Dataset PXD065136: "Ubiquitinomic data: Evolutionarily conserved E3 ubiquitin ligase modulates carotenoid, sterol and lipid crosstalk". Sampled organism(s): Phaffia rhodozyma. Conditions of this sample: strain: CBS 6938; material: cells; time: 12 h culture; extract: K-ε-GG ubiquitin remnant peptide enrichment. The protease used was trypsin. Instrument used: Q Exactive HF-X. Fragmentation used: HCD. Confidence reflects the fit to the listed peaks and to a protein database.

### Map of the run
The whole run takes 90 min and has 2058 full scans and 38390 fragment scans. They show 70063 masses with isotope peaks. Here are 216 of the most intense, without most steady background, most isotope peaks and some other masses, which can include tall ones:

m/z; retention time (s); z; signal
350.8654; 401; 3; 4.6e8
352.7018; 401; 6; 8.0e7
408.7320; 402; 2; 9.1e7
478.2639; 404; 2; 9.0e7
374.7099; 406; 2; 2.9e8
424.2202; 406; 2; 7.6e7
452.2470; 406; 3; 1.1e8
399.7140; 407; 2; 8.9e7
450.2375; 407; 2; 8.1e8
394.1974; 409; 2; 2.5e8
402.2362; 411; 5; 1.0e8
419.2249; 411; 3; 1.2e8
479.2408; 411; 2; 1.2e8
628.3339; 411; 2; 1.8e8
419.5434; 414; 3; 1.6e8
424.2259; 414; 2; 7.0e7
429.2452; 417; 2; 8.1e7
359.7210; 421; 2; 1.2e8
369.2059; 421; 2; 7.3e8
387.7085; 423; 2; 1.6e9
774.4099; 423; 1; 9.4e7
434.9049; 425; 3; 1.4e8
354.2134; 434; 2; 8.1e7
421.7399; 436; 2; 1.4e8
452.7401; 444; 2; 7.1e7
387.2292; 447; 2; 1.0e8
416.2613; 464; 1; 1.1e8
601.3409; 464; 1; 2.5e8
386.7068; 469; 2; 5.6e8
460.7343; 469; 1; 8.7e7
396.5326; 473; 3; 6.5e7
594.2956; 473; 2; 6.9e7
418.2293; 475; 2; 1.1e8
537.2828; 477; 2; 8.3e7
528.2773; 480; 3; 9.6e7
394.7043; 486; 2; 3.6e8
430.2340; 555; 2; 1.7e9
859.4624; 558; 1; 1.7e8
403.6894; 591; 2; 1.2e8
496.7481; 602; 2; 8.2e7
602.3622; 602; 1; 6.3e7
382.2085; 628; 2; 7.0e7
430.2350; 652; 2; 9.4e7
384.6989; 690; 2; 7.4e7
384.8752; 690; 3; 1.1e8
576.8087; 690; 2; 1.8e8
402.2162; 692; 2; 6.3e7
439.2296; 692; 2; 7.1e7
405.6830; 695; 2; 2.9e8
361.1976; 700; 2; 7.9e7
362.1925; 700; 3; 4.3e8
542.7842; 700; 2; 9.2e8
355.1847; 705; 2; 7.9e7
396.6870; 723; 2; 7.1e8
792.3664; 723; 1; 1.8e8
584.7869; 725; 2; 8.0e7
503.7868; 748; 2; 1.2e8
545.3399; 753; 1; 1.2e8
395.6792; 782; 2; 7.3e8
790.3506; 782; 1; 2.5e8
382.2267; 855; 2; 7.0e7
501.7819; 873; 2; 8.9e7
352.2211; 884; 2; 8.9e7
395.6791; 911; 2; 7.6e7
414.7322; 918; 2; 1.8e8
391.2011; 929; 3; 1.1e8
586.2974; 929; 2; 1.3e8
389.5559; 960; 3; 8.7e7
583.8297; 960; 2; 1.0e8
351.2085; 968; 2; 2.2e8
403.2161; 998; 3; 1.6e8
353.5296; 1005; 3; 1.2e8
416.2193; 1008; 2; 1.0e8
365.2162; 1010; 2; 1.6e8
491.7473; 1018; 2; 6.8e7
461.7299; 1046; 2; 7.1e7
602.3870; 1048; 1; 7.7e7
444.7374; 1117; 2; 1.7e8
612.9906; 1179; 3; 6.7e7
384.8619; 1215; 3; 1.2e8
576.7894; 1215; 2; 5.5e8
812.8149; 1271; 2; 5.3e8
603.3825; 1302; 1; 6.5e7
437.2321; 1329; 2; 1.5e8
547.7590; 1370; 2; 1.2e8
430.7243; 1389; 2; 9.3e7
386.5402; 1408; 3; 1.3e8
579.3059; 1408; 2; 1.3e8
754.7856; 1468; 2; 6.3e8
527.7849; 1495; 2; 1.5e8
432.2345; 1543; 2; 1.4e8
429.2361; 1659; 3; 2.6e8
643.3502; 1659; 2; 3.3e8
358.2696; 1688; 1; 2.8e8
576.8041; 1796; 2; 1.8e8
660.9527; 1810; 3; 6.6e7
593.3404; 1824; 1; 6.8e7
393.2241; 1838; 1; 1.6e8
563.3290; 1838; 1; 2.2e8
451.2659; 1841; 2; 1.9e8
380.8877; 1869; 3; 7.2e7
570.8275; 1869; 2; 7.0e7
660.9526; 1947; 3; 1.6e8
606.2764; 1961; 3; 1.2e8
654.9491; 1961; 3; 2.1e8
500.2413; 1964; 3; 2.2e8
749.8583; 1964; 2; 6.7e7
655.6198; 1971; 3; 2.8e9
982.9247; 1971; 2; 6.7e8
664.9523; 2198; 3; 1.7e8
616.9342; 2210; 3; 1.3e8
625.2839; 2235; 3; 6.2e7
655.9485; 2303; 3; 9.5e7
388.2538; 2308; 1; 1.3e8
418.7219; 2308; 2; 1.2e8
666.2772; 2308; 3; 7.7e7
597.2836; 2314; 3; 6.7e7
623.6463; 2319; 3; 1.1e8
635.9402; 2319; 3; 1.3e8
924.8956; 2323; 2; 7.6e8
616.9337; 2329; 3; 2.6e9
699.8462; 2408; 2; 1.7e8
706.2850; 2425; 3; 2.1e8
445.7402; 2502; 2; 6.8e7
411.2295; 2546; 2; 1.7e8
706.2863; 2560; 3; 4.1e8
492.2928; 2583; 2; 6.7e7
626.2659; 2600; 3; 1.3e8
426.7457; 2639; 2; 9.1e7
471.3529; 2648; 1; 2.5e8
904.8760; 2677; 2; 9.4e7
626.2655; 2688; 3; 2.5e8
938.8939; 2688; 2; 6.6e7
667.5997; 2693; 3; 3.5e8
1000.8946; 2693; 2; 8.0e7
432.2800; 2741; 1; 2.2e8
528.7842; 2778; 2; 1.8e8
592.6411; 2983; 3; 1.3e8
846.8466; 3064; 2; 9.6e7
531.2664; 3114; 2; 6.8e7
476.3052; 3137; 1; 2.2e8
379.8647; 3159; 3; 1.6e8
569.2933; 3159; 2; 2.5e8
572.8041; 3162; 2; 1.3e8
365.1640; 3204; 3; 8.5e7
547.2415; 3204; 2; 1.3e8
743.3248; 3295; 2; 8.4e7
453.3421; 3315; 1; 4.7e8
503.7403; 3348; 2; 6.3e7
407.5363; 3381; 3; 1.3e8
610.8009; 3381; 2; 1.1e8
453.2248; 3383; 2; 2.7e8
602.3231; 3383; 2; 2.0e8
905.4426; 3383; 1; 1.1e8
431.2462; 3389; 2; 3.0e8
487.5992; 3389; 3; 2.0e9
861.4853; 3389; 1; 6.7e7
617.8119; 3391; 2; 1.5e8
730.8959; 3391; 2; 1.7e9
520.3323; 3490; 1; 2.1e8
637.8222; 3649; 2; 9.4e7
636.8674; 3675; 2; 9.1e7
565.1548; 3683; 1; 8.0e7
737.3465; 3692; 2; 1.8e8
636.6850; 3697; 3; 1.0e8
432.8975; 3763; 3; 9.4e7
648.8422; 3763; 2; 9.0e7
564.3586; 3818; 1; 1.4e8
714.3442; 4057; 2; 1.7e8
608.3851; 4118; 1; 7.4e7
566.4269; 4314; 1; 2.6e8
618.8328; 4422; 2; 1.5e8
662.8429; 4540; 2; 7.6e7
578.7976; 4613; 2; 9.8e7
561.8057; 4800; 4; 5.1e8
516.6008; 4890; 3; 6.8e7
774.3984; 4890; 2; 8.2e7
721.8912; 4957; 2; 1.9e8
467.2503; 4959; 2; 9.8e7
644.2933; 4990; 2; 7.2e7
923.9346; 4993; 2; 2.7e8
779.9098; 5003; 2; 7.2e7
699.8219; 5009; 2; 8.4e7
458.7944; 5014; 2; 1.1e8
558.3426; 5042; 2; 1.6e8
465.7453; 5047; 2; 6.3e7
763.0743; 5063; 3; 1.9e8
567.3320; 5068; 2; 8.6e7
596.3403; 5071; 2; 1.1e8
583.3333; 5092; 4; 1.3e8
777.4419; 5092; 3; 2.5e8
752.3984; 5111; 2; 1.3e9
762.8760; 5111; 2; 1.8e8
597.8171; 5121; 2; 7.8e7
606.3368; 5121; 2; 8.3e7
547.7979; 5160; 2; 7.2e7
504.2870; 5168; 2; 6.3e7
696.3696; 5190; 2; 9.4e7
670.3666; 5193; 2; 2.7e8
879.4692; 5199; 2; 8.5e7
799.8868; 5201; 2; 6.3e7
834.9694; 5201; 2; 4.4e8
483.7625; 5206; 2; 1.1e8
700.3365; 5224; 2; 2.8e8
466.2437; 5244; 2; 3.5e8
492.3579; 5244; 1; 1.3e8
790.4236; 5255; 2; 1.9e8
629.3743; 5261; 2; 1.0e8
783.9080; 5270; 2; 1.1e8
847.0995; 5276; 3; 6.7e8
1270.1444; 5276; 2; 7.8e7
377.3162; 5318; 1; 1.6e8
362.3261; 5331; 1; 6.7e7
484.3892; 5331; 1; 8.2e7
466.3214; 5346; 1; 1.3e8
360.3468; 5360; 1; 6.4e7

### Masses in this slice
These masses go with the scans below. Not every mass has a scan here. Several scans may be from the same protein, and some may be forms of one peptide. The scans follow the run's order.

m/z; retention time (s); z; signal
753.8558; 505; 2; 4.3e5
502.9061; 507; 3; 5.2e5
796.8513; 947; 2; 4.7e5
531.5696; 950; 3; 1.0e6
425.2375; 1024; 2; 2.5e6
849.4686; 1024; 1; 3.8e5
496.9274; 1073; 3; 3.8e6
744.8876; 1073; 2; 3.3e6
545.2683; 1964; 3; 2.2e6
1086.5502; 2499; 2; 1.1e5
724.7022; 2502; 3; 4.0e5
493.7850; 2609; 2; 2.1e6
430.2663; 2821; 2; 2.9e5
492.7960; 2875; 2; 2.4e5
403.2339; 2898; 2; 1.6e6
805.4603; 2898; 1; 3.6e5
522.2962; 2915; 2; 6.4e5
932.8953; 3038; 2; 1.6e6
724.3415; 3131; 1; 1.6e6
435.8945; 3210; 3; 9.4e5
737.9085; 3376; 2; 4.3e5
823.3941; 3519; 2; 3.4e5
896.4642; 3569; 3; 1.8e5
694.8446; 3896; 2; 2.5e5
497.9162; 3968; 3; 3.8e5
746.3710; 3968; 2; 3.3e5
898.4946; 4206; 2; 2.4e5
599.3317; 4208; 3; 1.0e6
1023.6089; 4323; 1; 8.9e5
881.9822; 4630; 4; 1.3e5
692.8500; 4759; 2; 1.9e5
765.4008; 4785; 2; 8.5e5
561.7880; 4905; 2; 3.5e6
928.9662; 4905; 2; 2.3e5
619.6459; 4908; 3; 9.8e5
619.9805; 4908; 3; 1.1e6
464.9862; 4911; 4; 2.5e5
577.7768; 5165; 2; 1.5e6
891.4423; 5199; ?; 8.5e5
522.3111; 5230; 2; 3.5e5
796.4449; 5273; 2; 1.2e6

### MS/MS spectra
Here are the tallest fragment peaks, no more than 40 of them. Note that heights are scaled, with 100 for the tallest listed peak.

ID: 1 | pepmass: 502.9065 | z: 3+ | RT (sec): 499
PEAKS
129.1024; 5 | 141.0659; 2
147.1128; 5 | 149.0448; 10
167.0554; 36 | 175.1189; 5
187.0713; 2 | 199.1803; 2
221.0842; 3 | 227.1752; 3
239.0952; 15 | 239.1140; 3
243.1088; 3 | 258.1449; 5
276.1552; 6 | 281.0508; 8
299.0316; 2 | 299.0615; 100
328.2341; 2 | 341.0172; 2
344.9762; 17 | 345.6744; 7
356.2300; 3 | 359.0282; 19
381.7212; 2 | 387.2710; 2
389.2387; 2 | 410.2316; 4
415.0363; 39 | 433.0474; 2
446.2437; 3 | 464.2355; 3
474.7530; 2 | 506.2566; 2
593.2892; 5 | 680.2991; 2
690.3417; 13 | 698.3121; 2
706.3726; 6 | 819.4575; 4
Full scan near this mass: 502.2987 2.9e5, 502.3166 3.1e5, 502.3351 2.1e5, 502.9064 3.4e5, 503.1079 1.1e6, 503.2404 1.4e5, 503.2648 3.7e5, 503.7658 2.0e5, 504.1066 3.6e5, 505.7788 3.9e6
Assignment: THSTSTTTPSETTR
Assignment confidence: fairly confident
Marked peaks: 175.1189: y1; 506.2566: y4; 593.2892: y5; 690.3417: y6; 345.6744: y6++; 239.1140: b2; 698.3121: b7-H2O

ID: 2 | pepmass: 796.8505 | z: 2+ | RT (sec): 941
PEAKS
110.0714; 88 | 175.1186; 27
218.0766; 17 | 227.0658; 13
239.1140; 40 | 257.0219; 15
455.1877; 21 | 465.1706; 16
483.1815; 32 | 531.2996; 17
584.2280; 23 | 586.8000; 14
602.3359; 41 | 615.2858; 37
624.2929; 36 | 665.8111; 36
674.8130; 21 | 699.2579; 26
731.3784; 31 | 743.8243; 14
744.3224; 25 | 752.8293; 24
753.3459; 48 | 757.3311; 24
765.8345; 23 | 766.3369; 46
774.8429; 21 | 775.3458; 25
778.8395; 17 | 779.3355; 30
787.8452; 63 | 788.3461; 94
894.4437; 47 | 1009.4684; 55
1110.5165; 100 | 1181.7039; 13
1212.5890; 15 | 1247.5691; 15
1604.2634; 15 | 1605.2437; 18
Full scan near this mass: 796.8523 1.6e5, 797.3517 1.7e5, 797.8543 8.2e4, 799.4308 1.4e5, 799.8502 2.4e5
Assignment: [+42.0106]-SDTHTDYEANK[+114.0429]R
Assignment confidence: confident
Marked peaks: 175.1186: y1; 531.2996: y3; 602.3359: y4; 731.3784: y5; 894.4437: y6; 1009.4684: y7; 1110.5165: y8; 1247.5691: y9; 624.2929: y9++; 674.8130: y10++; 483.1815: b4; 584.2280: b5; 699.2579: b6; 615.2858: y9-H2O++; 665.8111: y10-H2O++; 227.0658: b2-H2O; 465.1706: b4-H2O; 455.1877: a4; 787.8452: parent-H2O++; 239.1140: internal-TH; 110.0714: Imm-H; 788.3461: parent-H2O++ M+1

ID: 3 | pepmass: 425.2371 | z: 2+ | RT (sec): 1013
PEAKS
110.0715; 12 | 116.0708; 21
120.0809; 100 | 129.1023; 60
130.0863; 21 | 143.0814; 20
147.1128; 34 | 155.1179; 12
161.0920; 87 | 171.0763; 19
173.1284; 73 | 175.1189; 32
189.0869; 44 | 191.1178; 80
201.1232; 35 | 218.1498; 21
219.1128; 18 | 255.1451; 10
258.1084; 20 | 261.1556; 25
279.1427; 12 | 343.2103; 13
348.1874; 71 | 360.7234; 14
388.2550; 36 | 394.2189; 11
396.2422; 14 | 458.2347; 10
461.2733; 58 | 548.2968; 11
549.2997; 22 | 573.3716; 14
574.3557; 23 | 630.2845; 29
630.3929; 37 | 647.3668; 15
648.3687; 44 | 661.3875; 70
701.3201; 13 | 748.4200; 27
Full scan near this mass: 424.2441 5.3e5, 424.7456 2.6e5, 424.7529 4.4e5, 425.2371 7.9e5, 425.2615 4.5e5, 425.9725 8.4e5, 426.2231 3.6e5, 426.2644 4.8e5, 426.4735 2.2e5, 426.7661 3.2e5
Assignment: TSSLISNK
Assignment confidence: confident
Marked peaks: 147.1128: y1; 261.1556: y2; 348.1874: y3; 461.2733: y4; 574.3557: y5; 661.3875: y6; 748.4200: y7; 189.0869: b2; 129.1023: y1-H2O; 130.0863: y1-NH3; 171.0763: b2-H2O; 258.1084: b3-H2O; 161.0920: a2

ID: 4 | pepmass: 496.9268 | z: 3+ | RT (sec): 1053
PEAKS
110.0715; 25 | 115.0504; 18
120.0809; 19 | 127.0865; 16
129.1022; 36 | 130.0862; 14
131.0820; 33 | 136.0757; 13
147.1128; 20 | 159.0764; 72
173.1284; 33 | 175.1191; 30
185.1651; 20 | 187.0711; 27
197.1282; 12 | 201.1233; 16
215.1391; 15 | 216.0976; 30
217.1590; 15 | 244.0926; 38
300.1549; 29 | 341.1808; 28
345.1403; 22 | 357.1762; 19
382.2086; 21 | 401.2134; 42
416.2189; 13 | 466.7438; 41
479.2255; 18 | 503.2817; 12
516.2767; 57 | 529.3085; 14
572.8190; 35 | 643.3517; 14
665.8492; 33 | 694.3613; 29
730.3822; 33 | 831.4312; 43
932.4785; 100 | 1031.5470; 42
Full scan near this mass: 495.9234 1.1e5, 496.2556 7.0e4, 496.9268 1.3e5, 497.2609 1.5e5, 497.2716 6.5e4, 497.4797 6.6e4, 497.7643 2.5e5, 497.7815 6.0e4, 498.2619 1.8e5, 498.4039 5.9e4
Assignment: TGGEIVTTSNKPER
Assignment confidence: confident
Marked peaks: 175.1191: y1; 401.2134: y3; 529.3085: y4; 643.3517: y5; 730.3822: y6; 831.4312: y7; 416.2189: y7++; 932.4785: y8; 466.7438: y8++; 1031.5470: y9; 516.2767: y9++; 572.8190: y10++; 665.8492: y12++; 694.3613: y13++; 159.0764: b2; 216.0976: b3; 345.1403: b4; 131.0820: a2; 115.0504: internal-GG; 173.1284: internal-VT-CO; 187.0711: internal-GE; 201.1233: internal-VT; 244.0926: internal-GGE; 300.1549: internal-GEI; 357.1762: internal-GGEI

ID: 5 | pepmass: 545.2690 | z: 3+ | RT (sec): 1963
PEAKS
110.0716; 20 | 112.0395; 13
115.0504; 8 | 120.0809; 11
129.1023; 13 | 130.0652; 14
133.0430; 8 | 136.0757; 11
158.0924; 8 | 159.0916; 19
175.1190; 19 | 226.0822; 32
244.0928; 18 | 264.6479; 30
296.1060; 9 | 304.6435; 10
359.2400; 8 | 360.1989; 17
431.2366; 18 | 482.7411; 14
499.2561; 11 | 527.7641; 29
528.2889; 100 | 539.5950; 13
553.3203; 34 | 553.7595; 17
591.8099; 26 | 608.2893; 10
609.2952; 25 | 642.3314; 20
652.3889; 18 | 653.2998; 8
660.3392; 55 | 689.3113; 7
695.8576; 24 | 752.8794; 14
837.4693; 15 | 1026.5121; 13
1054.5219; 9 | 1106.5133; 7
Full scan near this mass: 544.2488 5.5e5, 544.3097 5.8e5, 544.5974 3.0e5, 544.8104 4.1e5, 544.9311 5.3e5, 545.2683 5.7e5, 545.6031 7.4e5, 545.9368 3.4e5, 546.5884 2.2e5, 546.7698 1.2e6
Assignment: [+42.0106]-SNAHRPTWNPAQGR
Assignment confidence: confident
Marked peaks: 175.1190: y1; 360.1989: y3; 431.2366: y4; 528.2889: y5; 264.6479: y5++; 642.3314: y6; 1026.5121: y9; 591.8099: y10++; 660.3392: y11++; 695.8576: y12++; 752.8794: y13++; 244.0928: b2; 608.2893: b5; 1106.5133: b9; 553.7595: b9++; 158.0924: y1-NH3; 226.0822: b2-H2O; 539.5950: parent-NH3+++; 110.0716: Imm-H; 159.0916: Imm-W

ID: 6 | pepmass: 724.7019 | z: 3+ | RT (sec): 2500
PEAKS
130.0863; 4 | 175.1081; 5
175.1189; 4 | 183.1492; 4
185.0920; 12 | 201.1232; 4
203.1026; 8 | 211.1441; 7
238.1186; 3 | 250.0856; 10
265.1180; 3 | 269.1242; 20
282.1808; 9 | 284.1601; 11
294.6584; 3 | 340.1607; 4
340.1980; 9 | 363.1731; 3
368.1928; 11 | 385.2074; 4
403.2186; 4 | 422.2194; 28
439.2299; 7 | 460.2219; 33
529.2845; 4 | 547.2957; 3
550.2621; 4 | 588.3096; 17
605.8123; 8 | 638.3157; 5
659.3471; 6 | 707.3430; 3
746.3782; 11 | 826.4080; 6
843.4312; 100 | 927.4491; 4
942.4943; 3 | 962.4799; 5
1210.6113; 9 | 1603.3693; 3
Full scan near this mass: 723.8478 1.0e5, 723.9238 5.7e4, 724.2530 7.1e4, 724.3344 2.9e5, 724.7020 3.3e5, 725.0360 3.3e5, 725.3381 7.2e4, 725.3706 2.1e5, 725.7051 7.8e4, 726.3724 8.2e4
Assignment: TTVTTTSAQAPGNVPSAPQSTR
Assignment confidence: fairly confident
Marked peaks: 175.1189: y1; 588.3096: y5; 294.6584: y5++; 659.3471: y6; 746.3782: y7; 843.4312: y8; 422.2194: y8++; 942.4943: y9; 1210.6113: y12; 605.8123: y12++; 203.1026: b2; 403.2186: b4; 962.4799: b10; 826.4080: y8-NH3; 927.4491: y19-NH3++; 185.0920: b2-H2O; 284.1601: b3-H2O; 385.2074: b4-H2O; 175.1081: a2; 201.1232: internal-TV; 269.1242: internal-PGN; 340.1607: internal-APGN; 368.1928: internal-AQAP

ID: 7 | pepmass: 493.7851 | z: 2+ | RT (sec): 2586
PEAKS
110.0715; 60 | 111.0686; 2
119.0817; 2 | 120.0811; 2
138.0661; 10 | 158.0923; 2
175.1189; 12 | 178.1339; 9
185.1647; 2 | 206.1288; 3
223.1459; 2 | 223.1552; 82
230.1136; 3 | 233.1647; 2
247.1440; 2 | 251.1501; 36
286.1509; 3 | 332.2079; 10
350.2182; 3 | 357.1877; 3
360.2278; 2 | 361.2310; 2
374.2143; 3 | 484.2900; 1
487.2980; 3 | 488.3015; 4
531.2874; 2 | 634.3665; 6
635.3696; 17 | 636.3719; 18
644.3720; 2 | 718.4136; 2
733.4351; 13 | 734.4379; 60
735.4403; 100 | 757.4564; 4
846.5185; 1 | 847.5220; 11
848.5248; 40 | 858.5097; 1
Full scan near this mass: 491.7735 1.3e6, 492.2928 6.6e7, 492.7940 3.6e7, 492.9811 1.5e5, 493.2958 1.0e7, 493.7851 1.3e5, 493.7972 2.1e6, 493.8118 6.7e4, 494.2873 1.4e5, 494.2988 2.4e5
Assignment: TQLLINER
Assignment confidence: fairly confident
Marked peaks: 175.1189: y1; 531.2874: y4; 644.3720: y5; 757.4564: y6; 230.1136: b2; 158.0923: y1-NH3; 286.1509: y2-H2O
Likely also present: HIVFLAQR, charge 2, m/z 492.29; its peaks: 251.1501: b2; 350.2182: b3; 374.2143: y3; 487.2980: y4; 634.3665: y5; 733.4351: y6; 846.5185: y7

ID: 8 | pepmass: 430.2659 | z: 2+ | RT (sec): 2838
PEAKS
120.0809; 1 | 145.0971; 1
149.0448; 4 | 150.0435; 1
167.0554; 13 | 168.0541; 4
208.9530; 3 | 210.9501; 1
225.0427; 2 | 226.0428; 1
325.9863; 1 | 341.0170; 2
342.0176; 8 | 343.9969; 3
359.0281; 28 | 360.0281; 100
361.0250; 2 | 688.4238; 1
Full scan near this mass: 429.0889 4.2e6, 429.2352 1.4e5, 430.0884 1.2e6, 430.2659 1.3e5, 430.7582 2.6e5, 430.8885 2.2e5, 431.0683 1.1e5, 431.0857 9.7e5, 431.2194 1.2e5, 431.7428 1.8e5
Assignment: SAVSAALLK
Assignment confidence: tentative
Marked peaks: -

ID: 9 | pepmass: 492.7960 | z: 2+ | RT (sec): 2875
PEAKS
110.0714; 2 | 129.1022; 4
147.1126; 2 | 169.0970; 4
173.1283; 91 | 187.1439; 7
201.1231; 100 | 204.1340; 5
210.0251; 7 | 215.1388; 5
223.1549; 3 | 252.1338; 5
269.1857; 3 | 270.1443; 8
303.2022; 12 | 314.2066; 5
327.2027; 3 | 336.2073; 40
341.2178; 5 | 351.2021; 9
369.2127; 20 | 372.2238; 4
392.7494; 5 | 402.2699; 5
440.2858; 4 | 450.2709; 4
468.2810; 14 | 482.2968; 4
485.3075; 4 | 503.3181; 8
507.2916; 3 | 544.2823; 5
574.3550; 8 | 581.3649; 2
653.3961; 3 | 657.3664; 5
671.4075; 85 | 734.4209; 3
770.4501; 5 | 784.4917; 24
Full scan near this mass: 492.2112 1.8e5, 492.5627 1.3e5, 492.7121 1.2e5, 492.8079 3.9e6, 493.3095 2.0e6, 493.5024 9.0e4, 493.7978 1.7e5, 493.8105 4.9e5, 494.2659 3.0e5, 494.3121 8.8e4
Assignment: TLLLTGNPR
Assignment confidence: fairly confident
Marked peaks: 544.2823: y5; 657.3664: y6; 770.4501: y7; 215.1388: b2; 581.3649: b6-H2O; 187.1439: a2
Likely also present: TVIPATVVGK, charge 2, m/z 492.81; its peaks: 147.1126: y1; 201.1231: b2; 204.1340: y2; 303.2022: y3; 314.2066: b3; 402.2699: y4; 482.2968: b5; 503.3181: y5; 574.3550: y6; 671.4075: y7; 784.4917: y8

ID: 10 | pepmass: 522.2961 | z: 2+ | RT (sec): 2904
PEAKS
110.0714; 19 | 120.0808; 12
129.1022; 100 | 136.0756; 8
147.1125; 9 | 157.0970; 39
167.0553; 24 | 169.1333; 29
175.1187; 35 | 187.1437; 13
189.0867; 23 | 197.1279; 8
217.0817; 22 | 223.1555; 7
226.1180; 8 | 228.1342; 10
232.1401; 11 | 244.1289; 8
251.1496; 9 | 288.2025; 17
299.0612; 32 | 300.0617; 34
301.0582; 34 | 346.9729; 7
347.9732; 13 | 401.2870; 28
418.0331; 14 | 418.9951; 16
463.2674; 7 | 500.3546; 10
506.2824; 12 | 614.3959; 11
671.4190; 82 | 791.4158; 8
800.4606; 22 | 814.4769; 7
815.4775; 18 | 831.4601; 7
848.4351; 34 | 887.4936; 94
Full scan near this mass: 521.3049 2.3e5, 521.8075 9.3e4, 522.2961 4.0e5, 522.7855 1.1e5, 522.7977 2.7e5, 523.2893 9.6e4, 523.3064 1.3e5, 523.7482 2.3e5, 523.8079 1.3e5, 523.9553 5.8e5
Assignment: GVSEGNVLLR
Assignment confidence: confident
Marked peaks: 175.1187: y1; 288.2025: y2; 401.2870: y3; 500.3546: y4; 614.3959: y5; 671.4190: y6; 800.4606: y7; 887.4936: y8; 157.0970: b2; 244.1289: b3; 226.1180: b3-H2O; 129.1022: a2; 189.0867: internal-SE-CO; 217.0817: internal-SE

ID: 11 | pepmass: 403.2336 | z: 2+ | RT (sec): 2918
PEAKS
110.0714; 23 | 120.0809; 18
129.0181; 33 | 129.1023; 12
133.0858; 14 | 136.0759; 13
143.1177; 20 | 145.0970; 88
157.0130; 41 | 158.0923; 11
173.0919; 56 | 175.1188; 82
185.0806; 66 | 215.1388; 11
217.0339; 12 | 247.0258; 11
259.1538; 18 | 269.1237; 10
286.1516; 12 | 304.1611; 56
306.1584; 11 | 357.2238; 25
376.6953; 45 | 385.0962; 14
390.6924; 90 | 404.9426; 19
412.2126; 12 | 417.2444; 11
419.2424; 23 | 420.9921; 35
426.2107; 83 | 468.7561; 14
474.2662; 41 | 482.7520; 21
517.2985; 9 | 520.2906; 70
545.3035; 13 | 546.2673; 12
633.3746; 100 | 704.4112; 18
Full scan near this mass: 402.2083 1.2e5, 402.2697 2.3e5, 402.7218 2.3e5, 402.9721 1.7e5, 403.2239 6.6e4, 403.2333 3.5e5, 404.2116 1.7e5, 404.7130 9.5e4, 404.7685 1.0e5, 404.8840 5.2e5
Assignment: TALTLMR
Assignment confidence: confident
Marked peaks: 175.1188: y1; 306.1584: y2; 419.2424: y3; 520.2906: y4; 633.3746: y5; 704.4112: y6; 173.0919: b2; 158.0923: y1-NH3; 145.0970: a2

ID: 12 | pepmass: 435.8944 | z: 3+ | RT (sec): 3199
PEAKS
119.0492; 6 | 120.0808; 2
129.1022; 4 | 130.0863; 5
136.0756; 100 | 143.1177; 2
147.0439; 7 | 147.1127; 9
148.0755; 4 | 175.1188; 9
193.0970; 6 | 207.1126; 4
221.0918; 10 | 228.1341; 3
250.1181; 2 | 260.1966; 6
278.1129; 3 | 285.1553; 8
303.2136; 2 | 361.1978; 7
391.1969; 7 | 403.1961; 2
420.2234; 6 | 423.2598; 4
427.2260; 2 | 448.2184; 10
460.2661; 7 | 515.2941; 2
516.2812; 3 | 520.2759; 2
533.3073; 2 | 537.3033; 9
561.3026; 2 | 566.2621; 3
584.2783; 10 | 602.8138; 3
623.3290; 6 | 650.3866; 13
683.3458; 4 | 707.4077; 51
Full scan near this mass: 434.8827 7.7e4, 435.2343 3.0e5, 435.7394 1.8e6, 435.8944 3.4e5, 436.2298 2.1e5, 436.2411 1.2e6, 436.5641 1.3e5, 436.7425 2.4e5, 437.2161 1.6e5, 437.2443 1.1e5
Assignment: TNRPDVYVWR
Assignment confidence: confident
Marked peaks: 175.1188: y1; 361.1978: y2; 460.2661: y3; 623.3290: y4; 602.8138: y9++; 584.2783: b5; 683.3458: b6; 566.2621: b5-H2O; 136.0756: Imm-Y
Likely also present: YGLNYIK, charge 2, m/z 435.74; its peaks: 147.1127: y1; 221.0918: b2; 260.1966: y2; 423.2598: y3; 448.2184: b4; 537.3033: y4; 650.3866: y5; 707.4077: y6

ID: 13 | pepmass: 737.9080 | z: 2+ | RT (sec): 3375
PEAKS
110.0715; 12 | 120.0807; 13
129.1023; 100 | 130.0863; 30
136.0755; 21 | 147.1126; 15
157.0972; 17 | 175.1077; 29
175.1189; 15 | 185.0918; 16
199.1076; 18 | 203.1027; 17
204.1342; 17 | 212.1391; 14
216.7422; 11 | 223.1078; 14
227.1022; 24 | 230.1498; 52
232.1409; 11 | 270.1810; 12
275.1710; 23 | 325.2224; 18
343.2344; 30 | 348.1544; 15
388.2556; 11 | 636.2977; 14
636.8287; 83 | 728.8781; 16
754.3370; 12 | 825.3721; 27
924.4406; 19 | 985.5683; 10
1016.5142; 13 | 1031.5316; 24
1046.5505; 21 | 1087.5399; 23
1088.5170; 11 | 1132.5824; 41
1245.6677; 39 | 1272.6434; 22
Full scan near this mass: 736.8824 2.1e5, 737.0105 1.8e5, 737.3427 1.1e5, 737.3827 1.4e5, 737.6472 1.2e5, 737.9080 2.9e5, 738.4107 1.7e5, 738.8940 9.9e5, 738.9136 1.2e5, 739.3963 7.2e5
Assignment: TKLTSEDLAQIAGK
Assignment confidence: confident
Marked peaks: 147.1126: y1; 204.1342: y2; 275.1710: y3; 388.2556: y4; 1031.5316: y10; 1132.5824: y11; 1245.6677: y12; 230.1498: b2; 343.2344: b3; 129.1023: y1-H2O; 130.0863: y1-NH3; 212.1391: b2-H2O; 325.2224: b3-H2O

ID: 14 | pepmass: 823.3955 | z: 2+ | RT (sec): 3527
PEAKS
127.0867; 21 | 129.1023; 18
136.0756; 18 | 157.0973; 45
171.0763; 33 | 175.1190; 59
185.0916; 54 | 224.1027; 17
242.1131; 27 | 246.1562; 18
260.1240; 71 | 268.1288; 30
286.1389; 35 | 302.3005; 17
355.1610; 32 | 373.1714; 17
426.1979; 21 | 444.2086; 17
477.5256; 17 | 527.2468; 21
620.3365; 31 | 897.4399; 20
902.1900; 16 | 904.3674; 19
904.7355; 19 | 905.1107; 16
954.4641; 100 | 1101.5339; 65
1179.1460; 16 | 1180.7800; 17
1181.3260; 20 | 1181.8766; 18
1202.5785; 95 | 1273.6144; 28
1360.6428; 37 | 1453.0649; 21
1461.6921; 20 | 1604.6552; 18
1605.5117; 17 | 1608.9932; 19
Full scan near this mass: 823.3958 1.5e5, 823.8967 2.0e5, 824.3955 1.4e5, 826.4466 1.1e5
Assignment: SPTSATFGNYGSTSIR
Assignment confidence: confident
Marked peaks: 175.1190: y1; 620.3365: y6; 897.4399: y8; 954.4641: y9; 1101.5339: y10; 1202.5785: y11; 1273.6144: y12; 1360.6428: y13; 1461.6921: y14; 185.0916: b2; 286.1389: b3; 373.1714: b4; 444.2086: b5; 268.1288: b3-H2O; 355.1610: b4-H2O; 426.1979: b5-H2O; 527.2468: b6-H2O; 157.0973: a2; 242.1131: internal-TSA-H2O; 260.1240: internal-TSA; 136.0756: Imm-Y

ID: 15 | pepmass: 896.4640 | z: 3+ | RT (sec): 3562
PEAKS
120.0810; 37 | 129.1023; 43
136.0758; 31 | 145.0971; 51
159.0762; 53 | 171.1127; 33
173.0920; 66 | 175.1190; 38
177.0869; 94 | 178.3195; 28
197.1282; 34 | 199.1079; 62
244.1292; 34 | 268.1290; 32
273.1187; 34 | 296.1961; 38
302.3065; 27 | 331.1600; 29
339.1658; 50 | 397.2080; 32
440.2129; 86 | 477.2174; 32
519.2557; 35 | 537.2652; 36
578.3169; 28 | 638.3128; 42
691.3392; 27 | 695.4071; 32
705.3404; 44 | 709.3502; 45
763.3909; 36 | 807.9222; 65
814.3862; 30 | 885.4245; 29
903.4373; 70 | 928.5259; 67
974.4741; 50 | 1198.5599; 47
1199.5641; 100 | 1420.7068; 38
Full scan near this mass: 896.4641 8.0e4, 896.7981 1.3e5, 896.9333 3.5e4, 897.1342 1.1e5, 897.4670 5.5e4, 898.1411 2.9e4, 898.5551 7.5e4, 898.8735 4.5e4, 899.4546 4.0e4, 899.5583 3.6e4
Assignment: TAAGSSTATTAEKPVVAAVAPTPTSATASA
Assignment confidence: tentative
Marked peaks: 177.0869: y2; 705.3404: y8; 903.4373: y10; 974.4741: y11; 173.0920: b2; 244.1292: b3; 807.9222: b18++; 159.0762: y2-H2O; 331.1600: y4-H2O; 885.4245: y10-H2O; 763.3909: b17-H2O++; 145.0971: a2; 296.1961: internal-PVV; 397.2080: internal-PTPT

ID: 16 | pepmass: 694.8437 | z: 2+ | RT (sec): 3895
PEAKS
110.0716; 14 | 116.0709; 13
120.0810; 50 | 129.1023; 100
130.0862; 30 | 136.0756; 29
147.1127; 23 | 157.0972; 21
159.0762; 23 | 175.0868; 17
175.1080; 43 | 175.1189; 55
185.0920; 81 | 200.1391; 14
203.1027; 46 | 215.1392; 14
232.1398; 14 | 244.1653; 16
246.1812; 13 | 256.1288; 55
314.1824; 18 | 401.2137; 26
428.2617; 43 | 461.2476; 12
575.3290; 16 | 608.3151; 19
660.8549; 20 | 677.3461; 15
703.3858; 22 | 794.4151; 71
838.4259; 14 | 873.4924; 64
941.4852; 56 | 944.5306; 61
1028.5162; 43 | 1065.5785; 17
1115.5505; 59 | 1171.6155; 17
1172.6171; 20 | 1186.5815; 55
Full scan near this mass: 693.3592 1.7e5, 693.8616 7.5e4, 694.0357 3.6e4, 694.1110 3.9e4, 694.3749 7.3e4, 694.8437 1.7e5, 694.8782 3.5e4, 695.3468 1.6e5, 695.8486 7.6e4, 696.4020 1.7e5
Assignment: TTASSFVSFNTAR
Assignment confidence: confident
Marked peaks: 175.1189: y1; 461.2476: y4; 608.3151: y5; 794.4151: y7; 941.4852: y8; 1028.5162: y9; 1115.5505: y10; 1186.5815: y11; 203.1027: b2; 185.0920: b2-H2O; 256.1288: b3-H2O; 175.1080: a2; 159.0762: internal-AS; 120.0810: Imm-F

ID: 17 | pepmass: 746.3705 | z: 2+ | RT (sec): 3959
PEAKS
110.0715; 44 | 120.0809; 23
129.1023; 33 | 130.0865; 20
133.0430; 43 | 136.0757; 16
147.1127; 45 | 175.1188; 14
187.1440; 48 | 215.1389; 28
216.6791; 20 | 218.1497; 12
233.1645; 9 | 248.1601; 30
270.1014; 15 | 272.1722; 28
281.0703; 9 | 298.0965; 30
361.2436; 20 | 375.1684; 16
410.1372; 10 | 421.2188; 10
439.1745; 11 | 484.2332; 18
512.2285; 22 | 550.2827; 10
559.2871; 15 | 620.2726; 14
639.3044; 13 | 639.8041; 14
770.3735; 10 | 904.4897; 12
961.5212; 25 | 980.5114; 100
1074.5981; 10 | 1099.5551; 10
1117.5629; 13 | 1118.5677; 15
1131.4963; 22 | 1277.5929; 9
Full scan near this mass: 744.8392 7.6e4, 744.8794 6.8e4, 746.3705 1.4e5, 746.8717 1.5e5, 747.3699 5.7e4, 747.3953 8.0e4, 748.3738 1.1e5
Assignment: TLC[+57.0215]HPIYMDLTK
Assignment confidence: confident
Marked peaks: 147.1127: y1; 248.1601: y2; 361.2436: y3; 770.3735: y6; 980.5114: y8; 1117.5629: y9; 559.2871: y9++; 1277.5929: y10; 639.3044: y10++; 215.1389: b2; 375.1684: b3; 512.2285: b4; 1131.4963: b9; 129.1023: y1-H2O; 130.0865: y1-NH3; 1099.5551: y9-H2O; 550.2827: y9-H2O++; 187.1440: a2; 484.2332: a4; 270.1014: internal-C[+57.0215]H-CO; 298.0965: internal-C[+57.0215]H; 410.1372: internal-YMD; 620.2726: internal-PIYMD; 110.0715: Imm-H; 133.0430: Imm-C(cam); 136.0757: Imm-Y; 639.8041: y10++ M+1; 1118.5677: y9 M+1

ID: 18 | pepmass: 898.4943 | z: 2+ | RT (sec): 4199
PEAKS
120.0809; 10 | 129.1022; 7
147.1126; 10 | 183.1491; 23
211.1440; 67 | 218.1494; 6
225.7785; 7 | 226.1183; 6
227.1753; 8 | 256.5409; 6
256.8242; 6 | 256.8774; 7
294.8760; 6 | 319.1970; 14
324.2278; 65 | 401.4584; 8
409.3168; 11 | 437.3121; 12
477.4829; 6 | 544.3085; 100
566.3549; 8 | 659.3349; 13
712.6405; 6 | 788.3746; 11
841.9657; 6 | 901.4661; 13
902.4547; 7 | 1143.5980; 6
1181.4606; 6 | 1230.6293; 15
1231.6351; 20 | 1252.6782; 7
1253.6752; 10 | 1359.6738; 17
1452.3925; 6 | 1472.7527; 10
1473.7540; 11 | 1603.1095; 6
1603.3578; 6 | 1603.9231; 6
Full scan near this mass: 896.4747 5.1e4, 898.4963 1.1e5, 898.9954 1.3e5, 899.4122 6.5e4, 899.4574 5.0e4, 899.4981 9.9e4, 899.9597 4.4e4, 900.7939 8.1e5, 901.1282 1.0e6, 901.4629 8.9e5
Assignment: PLLIESK[+114.0429]LEDPQTAK
Assignment confidence: confident
Marked peaks: 147.1126: y1; 218.1494: y2; 319.1970: y3; 544.3085: y5; 659.3349: y6; 788.3746: y7; 901.4661: y8; 1143.5980: y9; 1230.6293: y10; 1359.6738: y11; 1472.7527: y12; 211.1440: b2; 324.2278: b3; 437.3121: b4; 566.3549: b5; 1252.6782: b10; 129.1022: y1-H2O; 183.1491: a2; 409.3168: a4; 226.1183: internal-PQ; 227.1753: internal-LL; 1231.6351: y10 M+1; 1253.6752: b10 M+1; 1473.7540: y12 M+1

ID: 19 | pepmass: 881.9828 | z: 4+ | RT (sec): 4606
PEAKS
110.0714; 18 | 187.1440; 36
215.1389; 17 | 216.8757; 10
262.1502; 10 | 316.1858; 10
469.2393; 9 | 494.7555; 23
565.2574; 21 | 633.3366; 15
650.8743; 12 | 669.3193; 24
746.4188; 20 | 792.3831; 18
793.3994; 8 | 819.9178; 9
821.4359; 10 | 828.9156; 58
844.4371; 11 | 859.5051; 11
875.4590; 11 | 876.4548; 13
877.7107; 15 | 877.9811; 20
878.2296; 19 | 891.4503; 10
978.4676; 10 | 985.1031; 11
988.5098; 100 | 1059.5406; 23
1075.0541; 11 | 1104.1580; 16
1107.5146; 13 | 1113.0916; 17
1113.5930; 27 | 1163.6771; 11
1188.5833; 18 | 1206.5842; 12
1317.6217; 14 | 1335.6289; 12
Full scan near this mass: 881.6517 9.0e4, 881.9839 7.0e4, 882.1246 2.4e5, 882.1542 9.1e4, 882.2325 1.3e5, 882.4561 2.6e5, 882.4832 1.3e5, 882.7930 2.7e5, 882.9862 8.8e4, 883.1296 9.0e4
Assignment: TRPPIPTSSILHPSISSLPNHNASNAHVLTPLR
Assignment confidence: tentative
Marked peaks: 1113.0916: y21++; 1163.6771: b11; 650.8743: b12++; 746.4188: b7-NH3; 877.9811: b17-NH3++; 877.7107: parent-NH3++++; 110.0714: Imm-H; 1113.5930: y21++ M+1

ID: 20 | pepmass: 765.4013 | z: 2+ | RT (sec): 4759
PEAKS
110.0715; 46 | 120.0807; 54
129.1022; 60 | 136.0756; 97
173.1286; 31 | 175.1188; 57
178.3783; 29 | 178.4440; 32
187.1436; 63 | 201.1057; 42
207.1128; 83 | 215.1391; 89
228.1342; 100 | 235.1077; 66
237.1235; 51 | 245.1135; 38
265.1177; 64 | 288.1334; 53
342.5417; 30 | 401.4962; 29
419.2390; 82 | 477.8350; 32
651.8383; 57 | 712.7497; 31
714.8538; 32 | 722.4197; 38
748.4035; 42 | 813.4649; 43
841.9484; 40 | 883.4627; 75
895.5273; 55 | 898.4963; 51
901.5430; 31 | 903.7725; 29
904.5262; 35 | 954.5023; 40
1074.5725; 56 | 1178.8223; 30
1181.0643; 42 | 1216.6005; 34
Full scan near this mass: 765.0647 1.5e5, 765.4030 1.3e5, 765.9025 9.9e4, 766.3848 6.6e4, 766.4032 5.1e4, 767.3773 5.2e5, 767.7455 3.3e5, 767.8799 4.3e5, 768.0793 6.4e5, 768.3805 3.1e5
Assignment: TLVFDAPDTNPIAR
Assignment confidence: fairly confident
Marked peaks: 175.1188: y1; 883.4627: y8; 954.5023: y9; 1216.6005: y11; 215.1391: b2; 187.1436: a2; 120.0807: Imm-F

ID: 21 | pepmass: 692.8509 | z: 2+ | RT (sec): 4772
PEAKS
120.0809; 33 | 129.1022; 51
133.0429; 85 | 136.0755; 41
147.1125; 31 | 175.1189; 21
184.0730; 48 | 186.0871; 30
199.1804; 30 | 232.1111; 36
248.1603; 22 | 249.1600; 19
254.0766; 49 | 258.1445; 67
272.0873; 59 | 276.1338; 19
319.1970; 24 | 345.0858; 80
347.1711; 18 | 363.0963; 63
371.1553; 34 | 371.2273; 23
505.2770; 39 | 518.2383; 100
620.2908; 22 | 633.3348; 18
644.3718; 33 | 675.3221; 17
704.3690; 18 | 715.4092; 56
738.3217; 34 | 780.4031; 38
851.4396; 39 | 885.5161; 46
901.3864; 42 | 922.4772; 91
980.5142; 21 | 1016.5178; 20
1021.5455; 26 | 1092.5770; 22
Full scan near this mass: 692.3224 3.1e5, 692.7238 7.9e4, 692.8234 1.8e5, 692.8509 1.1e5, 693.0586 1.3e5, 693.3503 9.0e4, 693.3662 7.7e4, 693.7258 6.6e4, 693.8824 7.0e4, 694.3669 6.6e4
Assignment: SGLLLYGYPGC[+57.0215]GK
Assignment confidence: confident
Marked peaks: 147.1125: y1; 518.2383: y5; 738.3217: y7; 901.3864: y8; 258.1445: b3; 371.2273: b4; 129.1022: y1-H2O; 133.0429: Imm-C(cam); 136.0755: Imm-Y
Likely also present: DSC[+57.0215]VAAFQWATK, charge 2, m/z 692.32; its peaks: 248.1603: y2; 319.1970: y3; 363.0963: b3; 505.2770: y4; 633.3348: y5; 780.4031: y6; 851.4396: y7; 922.4772: y8; 1021.5455: y9

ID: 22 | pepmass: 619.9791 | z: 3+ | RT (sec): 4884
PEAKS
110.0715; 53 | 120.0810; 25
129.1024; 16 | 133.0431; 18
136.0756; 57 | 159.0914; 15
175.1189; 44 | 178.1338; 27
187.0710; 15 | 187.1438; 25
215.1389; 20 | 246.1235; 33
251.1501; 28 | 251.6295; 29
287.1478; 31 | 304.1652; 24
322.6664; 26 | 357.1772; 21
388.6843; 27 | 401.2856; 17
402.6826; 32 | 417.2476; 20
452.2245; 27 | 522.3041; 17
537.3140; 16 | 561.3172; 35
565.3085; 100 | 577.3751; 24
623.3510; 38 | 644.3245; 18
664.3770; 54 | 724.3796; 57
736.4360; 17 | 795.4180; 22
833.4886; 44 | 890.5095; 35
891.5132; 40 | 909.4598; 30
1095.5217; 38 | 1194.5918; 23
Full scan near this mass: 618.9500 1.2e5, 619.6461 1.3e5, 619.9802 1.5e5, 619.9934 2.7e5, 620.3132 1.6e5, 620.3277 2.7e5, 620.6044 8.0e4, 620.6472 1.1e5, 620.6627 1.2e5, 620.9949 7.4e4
Assignment: HNIHAAC[+57.0215]YGPLTSLFR with an M+1 precursor
Assignment confidence: confident
Marked peaks: 175.1189: y1; 522.3041: y4; 623.3510: y5; 736.4360: y6; 833.4886: y7; 417.2476: y7++; 890.5095: y8; 251.6295: b4++; 287.1478: b5++; 644.3245: b6; 322.6664: b6++; 402.6826: b7++; 110.0715: Imm-H; 120.0810: Imm-F; 133.0431: Imm-C(cam); 136.0756: Imm-Y; 891.5132: y8 M+1

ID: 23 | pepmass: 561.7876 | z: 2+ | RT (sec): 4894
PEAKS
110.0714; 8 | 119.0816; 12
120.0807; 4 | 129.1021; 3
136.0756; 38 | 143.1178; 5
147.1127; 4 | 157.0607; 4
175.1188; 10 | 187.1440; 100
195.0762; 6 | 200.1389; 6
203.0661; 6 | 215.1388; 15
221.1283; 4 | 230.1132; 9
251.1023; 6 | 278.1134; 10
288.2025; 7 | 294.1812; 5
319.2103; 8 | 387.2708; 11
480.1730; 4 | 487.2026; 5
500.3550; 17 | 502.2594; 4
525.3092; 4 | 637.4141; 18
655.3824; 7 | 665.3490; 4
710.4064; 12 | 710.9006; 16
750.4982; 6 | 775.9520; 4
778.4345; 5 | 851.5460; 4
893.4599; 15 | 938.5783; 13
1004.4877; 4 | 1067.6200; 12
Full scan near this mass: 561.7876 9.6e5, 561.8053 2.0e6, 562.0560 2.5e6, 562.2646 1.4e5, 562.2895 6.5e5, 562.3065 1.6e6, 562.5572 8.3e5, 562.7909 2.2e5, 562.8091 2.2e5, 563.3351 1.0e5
Assignment: TQDLEELFK
Assignment confidence: fairly confident
Marked peaks: 147.1127: y1; 294.1812: y2; 665.3490: y5; 778.4345: y6; 893.4599: y7; 230.1132: b2; 129.1021: y1-H2O; 1004.4877: y8-NH3; 502.2594: y8-H2O++; 120.0807: Imm-F

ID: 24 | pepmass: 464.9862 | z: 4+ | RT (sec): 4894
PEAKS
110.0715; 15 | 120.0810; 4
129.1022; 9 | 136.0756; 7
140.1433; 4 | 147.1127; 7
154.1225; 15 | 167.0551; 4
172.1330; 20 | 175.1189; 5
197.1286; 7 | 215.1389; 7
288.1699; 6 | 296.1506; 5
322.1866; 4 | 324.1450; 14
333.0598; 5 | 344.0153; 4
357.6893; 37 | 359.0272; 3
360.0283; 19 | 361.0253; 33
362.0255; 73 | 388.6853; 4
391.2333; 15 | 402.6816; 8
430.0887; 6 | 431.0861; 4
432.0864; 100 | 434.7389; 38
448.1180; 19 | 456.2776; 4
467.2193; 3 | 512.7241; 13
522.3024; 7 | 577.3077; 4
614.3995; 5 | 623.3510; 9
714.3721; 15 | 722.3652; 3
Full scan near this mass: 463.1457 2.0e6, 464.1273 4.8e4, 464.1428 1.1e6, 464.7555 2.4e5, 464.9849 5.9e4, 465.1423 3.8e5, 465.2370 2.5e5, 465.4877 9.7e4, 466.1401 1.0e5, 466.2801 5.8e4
Assignment: HNIHAAC[+57.0215]YGPLTSLFR
Assignment confidence: fairly confident
Marked peaks: 175.1189: y1; 322.1866: y2; 522.3024: y4; 623.3510: y5; 402.6816: b7++; 512.7241: b9++; 110.0715: Imm-H; 120.0810: Imm-F; 136.0756: Imm-Y

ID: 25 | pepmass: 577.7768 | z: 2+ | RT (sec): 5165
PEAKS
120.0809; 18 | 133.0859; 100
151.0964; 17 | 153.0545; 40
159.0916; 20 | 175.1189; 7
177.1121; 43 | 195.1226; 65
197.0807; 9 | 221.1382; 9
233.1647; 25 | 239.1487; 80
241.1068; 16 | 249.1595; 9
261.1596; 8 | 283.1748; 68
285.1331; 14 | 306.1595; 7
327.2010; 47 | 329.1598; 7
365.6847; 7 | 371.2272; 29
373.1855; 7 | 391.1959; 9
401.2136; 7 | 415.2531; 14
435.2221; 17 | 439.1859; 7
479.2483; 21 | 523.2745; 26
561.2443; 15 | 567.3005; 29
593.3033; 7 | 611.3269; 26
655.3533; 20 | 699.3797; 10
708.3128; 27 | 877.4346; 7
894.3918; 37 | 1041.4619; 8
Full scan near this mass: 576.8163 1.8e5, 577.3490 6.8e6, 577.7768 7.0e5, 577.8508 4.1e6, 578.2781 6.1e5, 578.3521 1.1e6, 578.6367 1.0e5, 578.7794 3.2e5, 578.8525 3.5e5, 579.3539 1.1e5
Assignment: IFWFC[+57.0215]PER
Assignment confidence: confident
Marked peaks: 175.1189: y1; 401.2136: y3; 561.2443: y4; 708.3128: y5; 894.3918: y6; 1041.4619: y7; 261.1596: b2; 439.1859: y6-NH3++; 233.1647: a2; 120.0809: Imm-F; 159.0916: Imm-W

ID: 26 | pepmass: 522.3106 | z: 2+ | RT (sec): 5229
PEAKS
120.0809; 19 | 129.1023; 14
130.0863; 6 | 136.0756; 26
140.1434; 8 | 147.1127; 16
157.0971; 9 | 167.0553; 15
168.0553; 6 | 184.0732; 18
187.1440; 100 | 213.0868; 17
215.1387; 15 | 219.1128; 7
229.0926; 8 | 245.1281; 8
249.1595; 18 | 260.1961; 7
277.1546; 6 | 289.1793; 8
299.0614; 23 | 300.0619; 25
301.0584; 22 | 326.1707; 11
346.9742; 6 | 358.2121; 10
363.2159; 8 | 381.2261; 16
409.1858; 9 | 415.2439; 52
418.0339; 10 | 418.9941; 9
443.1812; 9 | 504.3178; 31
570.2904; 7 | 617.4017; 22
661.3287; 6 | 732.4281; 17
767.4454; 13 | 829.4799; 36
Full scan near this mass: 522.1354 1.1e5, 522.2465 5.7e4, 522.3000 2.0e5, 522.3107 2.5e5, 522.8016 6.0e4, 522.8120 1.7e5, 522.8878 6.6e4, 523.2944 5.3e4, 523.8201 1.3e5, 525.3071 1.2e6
Assignment: TLPDLPFLK
Assignment confidence: confident
Marked peaks: 147.1127: y1; 260.1961: y2; 504.3178: y4; 617.4017: y5; 732.4281: y6; 829.4799: y7; 415.2439: y7++; 215.1387: b2; 129.1023: y1-H2O; 130.0863: y1-NH3; 187.1440: a2; 213.0868: internal-PD; 245.1281: internal-PF; 326.1707: internal-LPD; 358.2121: internal-LPF; 570.2904: internal-PDLPF; 120.0809: Imm-F

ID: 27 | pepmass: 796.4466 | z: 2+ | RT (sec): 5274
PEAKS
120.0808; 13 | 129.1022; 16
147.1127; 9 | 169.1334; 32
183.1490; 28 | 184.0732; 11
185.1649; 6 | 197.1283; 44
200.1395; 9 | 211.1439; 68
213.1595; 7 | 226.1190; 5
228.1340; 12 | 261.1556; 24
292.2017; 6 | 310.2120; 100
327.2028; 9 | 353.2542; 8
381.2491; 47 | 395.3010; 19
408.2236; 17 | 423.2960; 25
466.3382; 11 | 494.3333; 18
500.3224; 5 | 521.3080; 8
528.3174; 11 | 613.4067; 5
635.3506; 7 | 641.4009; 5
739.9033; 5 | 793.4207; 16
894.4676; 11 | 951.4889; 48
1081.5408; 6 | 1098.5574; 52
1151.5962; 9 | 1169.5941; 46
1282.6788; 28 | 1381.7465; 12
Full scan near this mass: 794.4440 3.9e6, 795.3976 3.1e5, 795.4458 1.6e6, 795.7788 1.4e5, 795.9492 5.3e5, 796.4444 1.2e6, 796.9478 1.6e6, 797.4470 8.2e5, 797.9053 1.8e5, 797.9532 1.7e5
Assignment: LPVLAFGTGTNLFNK
Assignment confidence: confident
Marked peaks: 147.1127: y1; 261.1556: y2; 408.2236: y3; 521.3080: y4; 635.3506: y5; 793.4207: y7; 894.4676: y8; 951.4889: y9; 1098.5574: y10; 1169.5941: y11; 1282.6788: y12; 1381.7465: y13; 739.9033: y14++; 211.1439: b2; 310.2120: b3; 423.2960: b4; 494.3333: b5; 641.4009: b6; 129.1022: y1-H2O; 292.2017: b3-H2O; 183.1490: a2; 395.3010: a4; 466.3382: a5; 613.4067: a6; 169.1334: internal-PV-CO; 185.1649: internal-VL-CO; 197.1283: internal-PV; 200.1395: internal-NL-CO; 213.1595: internal-VL; 228.1340: internal-NL; 381.2491: internal-PVLA; 528.3174: internal-PVLAF; 120.0808: Imm-F

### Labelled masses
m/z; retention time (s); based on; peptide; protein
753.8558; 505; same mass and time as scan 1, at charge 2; THSTSTTTPSETTR; Membrane coat complex Retromer, subunit VPS5/SNX1, Sorting nexins, and related PX domain-containing proteins (A0A0F7SKC6)
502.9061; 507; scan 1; THSTSTTTPSETTR; Membrane coat complex Retromer, subunit VPS5/SNX1, Sorting nexins, and related PX domain-containing proteins (A0A0F7SKC6)
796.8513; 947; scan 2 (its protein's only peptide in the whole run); [+42.0106]-SDTHTDYEANK[+114.0429]R; Predicted transporter (Major facilitator superfamily) (A0A0F7SMA6) (rests on one peptide)
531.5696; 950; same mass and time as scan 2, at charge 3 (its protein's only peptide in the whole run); [+42.0106]-SDTHTDYEANK[+114.0429]R; Predicted transporter (Major facilitator superfamily) (A0A0F7SMA6) (rests on one peptide)
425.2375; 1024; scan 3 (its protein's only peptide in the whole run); TSSLISNK; RlpA-like double-psi beta-barrel domain (A0A0F7SYJ0) (rests on one peptide)
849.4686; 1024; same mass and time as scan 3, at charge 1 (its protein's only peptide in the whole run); TSSLISNK; RlpA-like double-psi beta-barrel domain (A0A0F7SYJ0) (rests on one peptide)
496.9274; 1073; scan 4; TGGEIVTTSNKPER; Aldo/keto reductase family proteins (A0A0F7SJ59)
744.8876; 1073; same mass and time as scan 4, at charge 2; TGGEIVTTSNKPER; Aldo/keto reductase family proteins (A0A0F7SJ59)
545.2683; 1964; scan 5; [+42.0106]-SNAHRPTWNPAQGR; Uncharacterized conserved protein (A0A0F7SQA6)
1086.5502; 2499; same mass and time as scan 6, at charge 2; TTVTTTSAQAPGNVPSAPQSTR; Membrane coat complex Retromer, subunit VPS5/SNX1, Sorting nexins, and related PX domain-containing proteins (A0A0F7SKC6)
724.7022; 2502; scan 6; TTVTTTSAQAPGNVPSAPQSTR; Membrane coat complex Retromer, subunit VPS5/SNX1, Sorting nexins, and related PX domain-containing proteins (A0A0F7SKC6)
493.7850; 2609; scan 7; TQLLINER; Uncharacterized conserved protein (A0A0F7SQA6)
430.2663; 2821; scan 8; SAVSAALLK (uncertain); Uncharacterized conserved protein (A0A0F7SGX1), if the peptide is right
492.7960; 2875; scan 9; TLLLTGNPR; Peroxisomal ATPase PEX1 (A0A0F7SI42)
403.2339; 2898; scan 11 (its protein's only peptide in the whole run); TALTLMR; YAP6 (rests on one peptide)
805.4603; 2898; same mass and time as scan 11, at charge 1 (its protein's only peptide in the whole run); TALTLMR; YAP6 (rests on one peptide)
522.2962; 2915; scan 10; GVSEGNVLLR; Aldo/keto reductase family proteins (A0A0F7SJ59)
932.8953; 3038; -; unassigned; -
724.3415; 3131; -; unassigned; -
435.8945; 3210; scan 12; TNRPDVYVWR; Membrane coat complex Retromer, subunit VPS5/SNX1, Sorting nexins, and related PX domain-containing proteins (A0A0F7SKC6)
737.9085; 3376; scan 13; TKLTSEDLAQIAGK; Uncharacterized conserved protein (A0A0F7SGX1)
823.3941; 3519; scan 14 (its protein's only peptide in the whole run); SPTSATFGNYGSTSIR; Uncharacterized membrane protein, predicted efflux pump (A0A0F7SND8) (rests on one peptide)
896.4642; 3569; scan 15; TAAGSSTATTAEKPVVAAVAPTPTSATASA (uncertain); Uncharacterized conserved protein (A0A0F7SGX1), if the peptide is right
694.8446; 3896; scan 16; TTASSFVSFNTAR; Ras-domain-containing protein (A0A0F7SIQ5)
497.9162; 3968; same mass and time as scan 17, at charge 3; TLC[+57.0215]HPIYMDLTK; Peroxisomal ATPase PEX1 (A0A0F7SI42)
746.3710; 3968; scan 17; TLC[+57.0215]HPIYMDLTK; Peroxisomal ATPase PEX1 (A0A0F7SI42)
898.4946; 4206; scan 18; PLLIESK[+114.0429]LEDPQTAK; Membrane coat complex Retromer, subunit VPS5/SNX1, Sorting nexins, and related PX domain-containing proteins (A0A0F7SKC6)
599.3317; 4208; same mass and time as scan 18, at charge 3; PLLIESK[+114.0429]LEDPQTAK; Membrane coat complex Retromer, subunit VPS5/SNX1, Sorting nexins, and related PX domain-containing proteins (A0A0F7SKC6)
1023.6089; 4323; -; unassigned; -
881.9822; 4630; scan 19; TRPPIPTSSILHPSISSLPNHNASNAHVLTPLR (uncertain); Membrane coat complex Retromer, subunit VPS5/SNX1, Sorting nexins, and related PX domain-containing proteins (A0A0F7SKC6), if the peptide is right
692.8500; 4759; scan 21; SGLLLYGYPGC[+57.0215]GK; Peroxisomal ATPase PEX1 (A0A0F7SI42)
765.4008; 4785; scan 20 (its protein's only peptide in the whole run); TLVFDAPDTNPIAR; Kinesin-like protein (A0A0F7SWX4) (rests on one peptide)
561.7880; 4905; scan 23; TQDLEELFK; Aldo/keto reductase family proteins (A0A0F7SJ59)
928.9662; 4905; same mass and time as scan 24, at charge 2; HNIHAAC[+57.0215]YGPLTSLFR; Aldo/keto reductase family proteins (A0A0F7SJ59)
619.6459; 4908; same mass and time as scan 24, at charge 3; HNIHAAC[+57.0215]YGPLTSLFR; Aldo/keto reductase family proteins (A0A0F7SJ59)
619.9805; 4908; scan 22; HNIHAAC[+57.0215]YGPLTSLFR with an M+1 precursor; Aldo/keto reductase family proteins (A0A0F7SJ59)
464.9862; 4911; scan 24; HNIHAAC[+57.0215]YGPLTSLFR; Aldo/keto reductase family proteins (A0A0F7SJ59)
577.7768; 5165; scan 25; IFWFC[+57.0215]PER; Membrane coat complex Retromer, subunit VPS5/SNX1, Sorting nexins, and related PX domain-containing proteins (A0A0F7SKC6)
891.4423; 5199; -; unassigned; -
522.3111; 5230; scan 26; TLPDLPFLK; Membrane coat complex Retromer, subunit VPS5/SNX1, Sorting nexins, and related PX domain-containing proteins (A0A0F7SKC6)
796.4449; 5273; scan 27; LPVLAFGTGTNLFNK; Aldo/keto reductase family proteins (A0A0F7SJ59)

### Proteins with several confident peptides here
- Scans 1, 6, 12, 18, 25 and 26: 6 peptides of Membrane coat complex Retromer, subunit VPS5/SNX1, Sorting nexins, and related PX domain-containing proteins (A0A0F7SKC6, Phaffia rhodozyma). These scans cover residues 205-218, 303-310, 481-489, 638-647, 677-698 and 1440-1454 of its 1454 residues. Scan 19 may belong here too.
- Scans 4, 10, 22, 23, 24 and 27: 5 peptides of Aldo/keto reductase family proteins (A0A0F7SJ59, Phaffia rhodozyma). These scans cover residues 12-26, 133-141, 172-187, 205-214 and 220-233 of its 272 residues.
- Scans 5 and 7: 2 peptides of Uncharacterized conserved protein (A0A0F7SQA6, Phaffia rhodozyma). These scans cover residues 2-15 and 55-62 of its 282 residues.
- Scans 9, 17 and 21: 3 peptides of Peroxisomal ATPase PEX1 (A0A0F7SI42, Phaffia rhodozyma). These scans cover residues 429-437, 457-468 and 712-724 of its 2001 residues.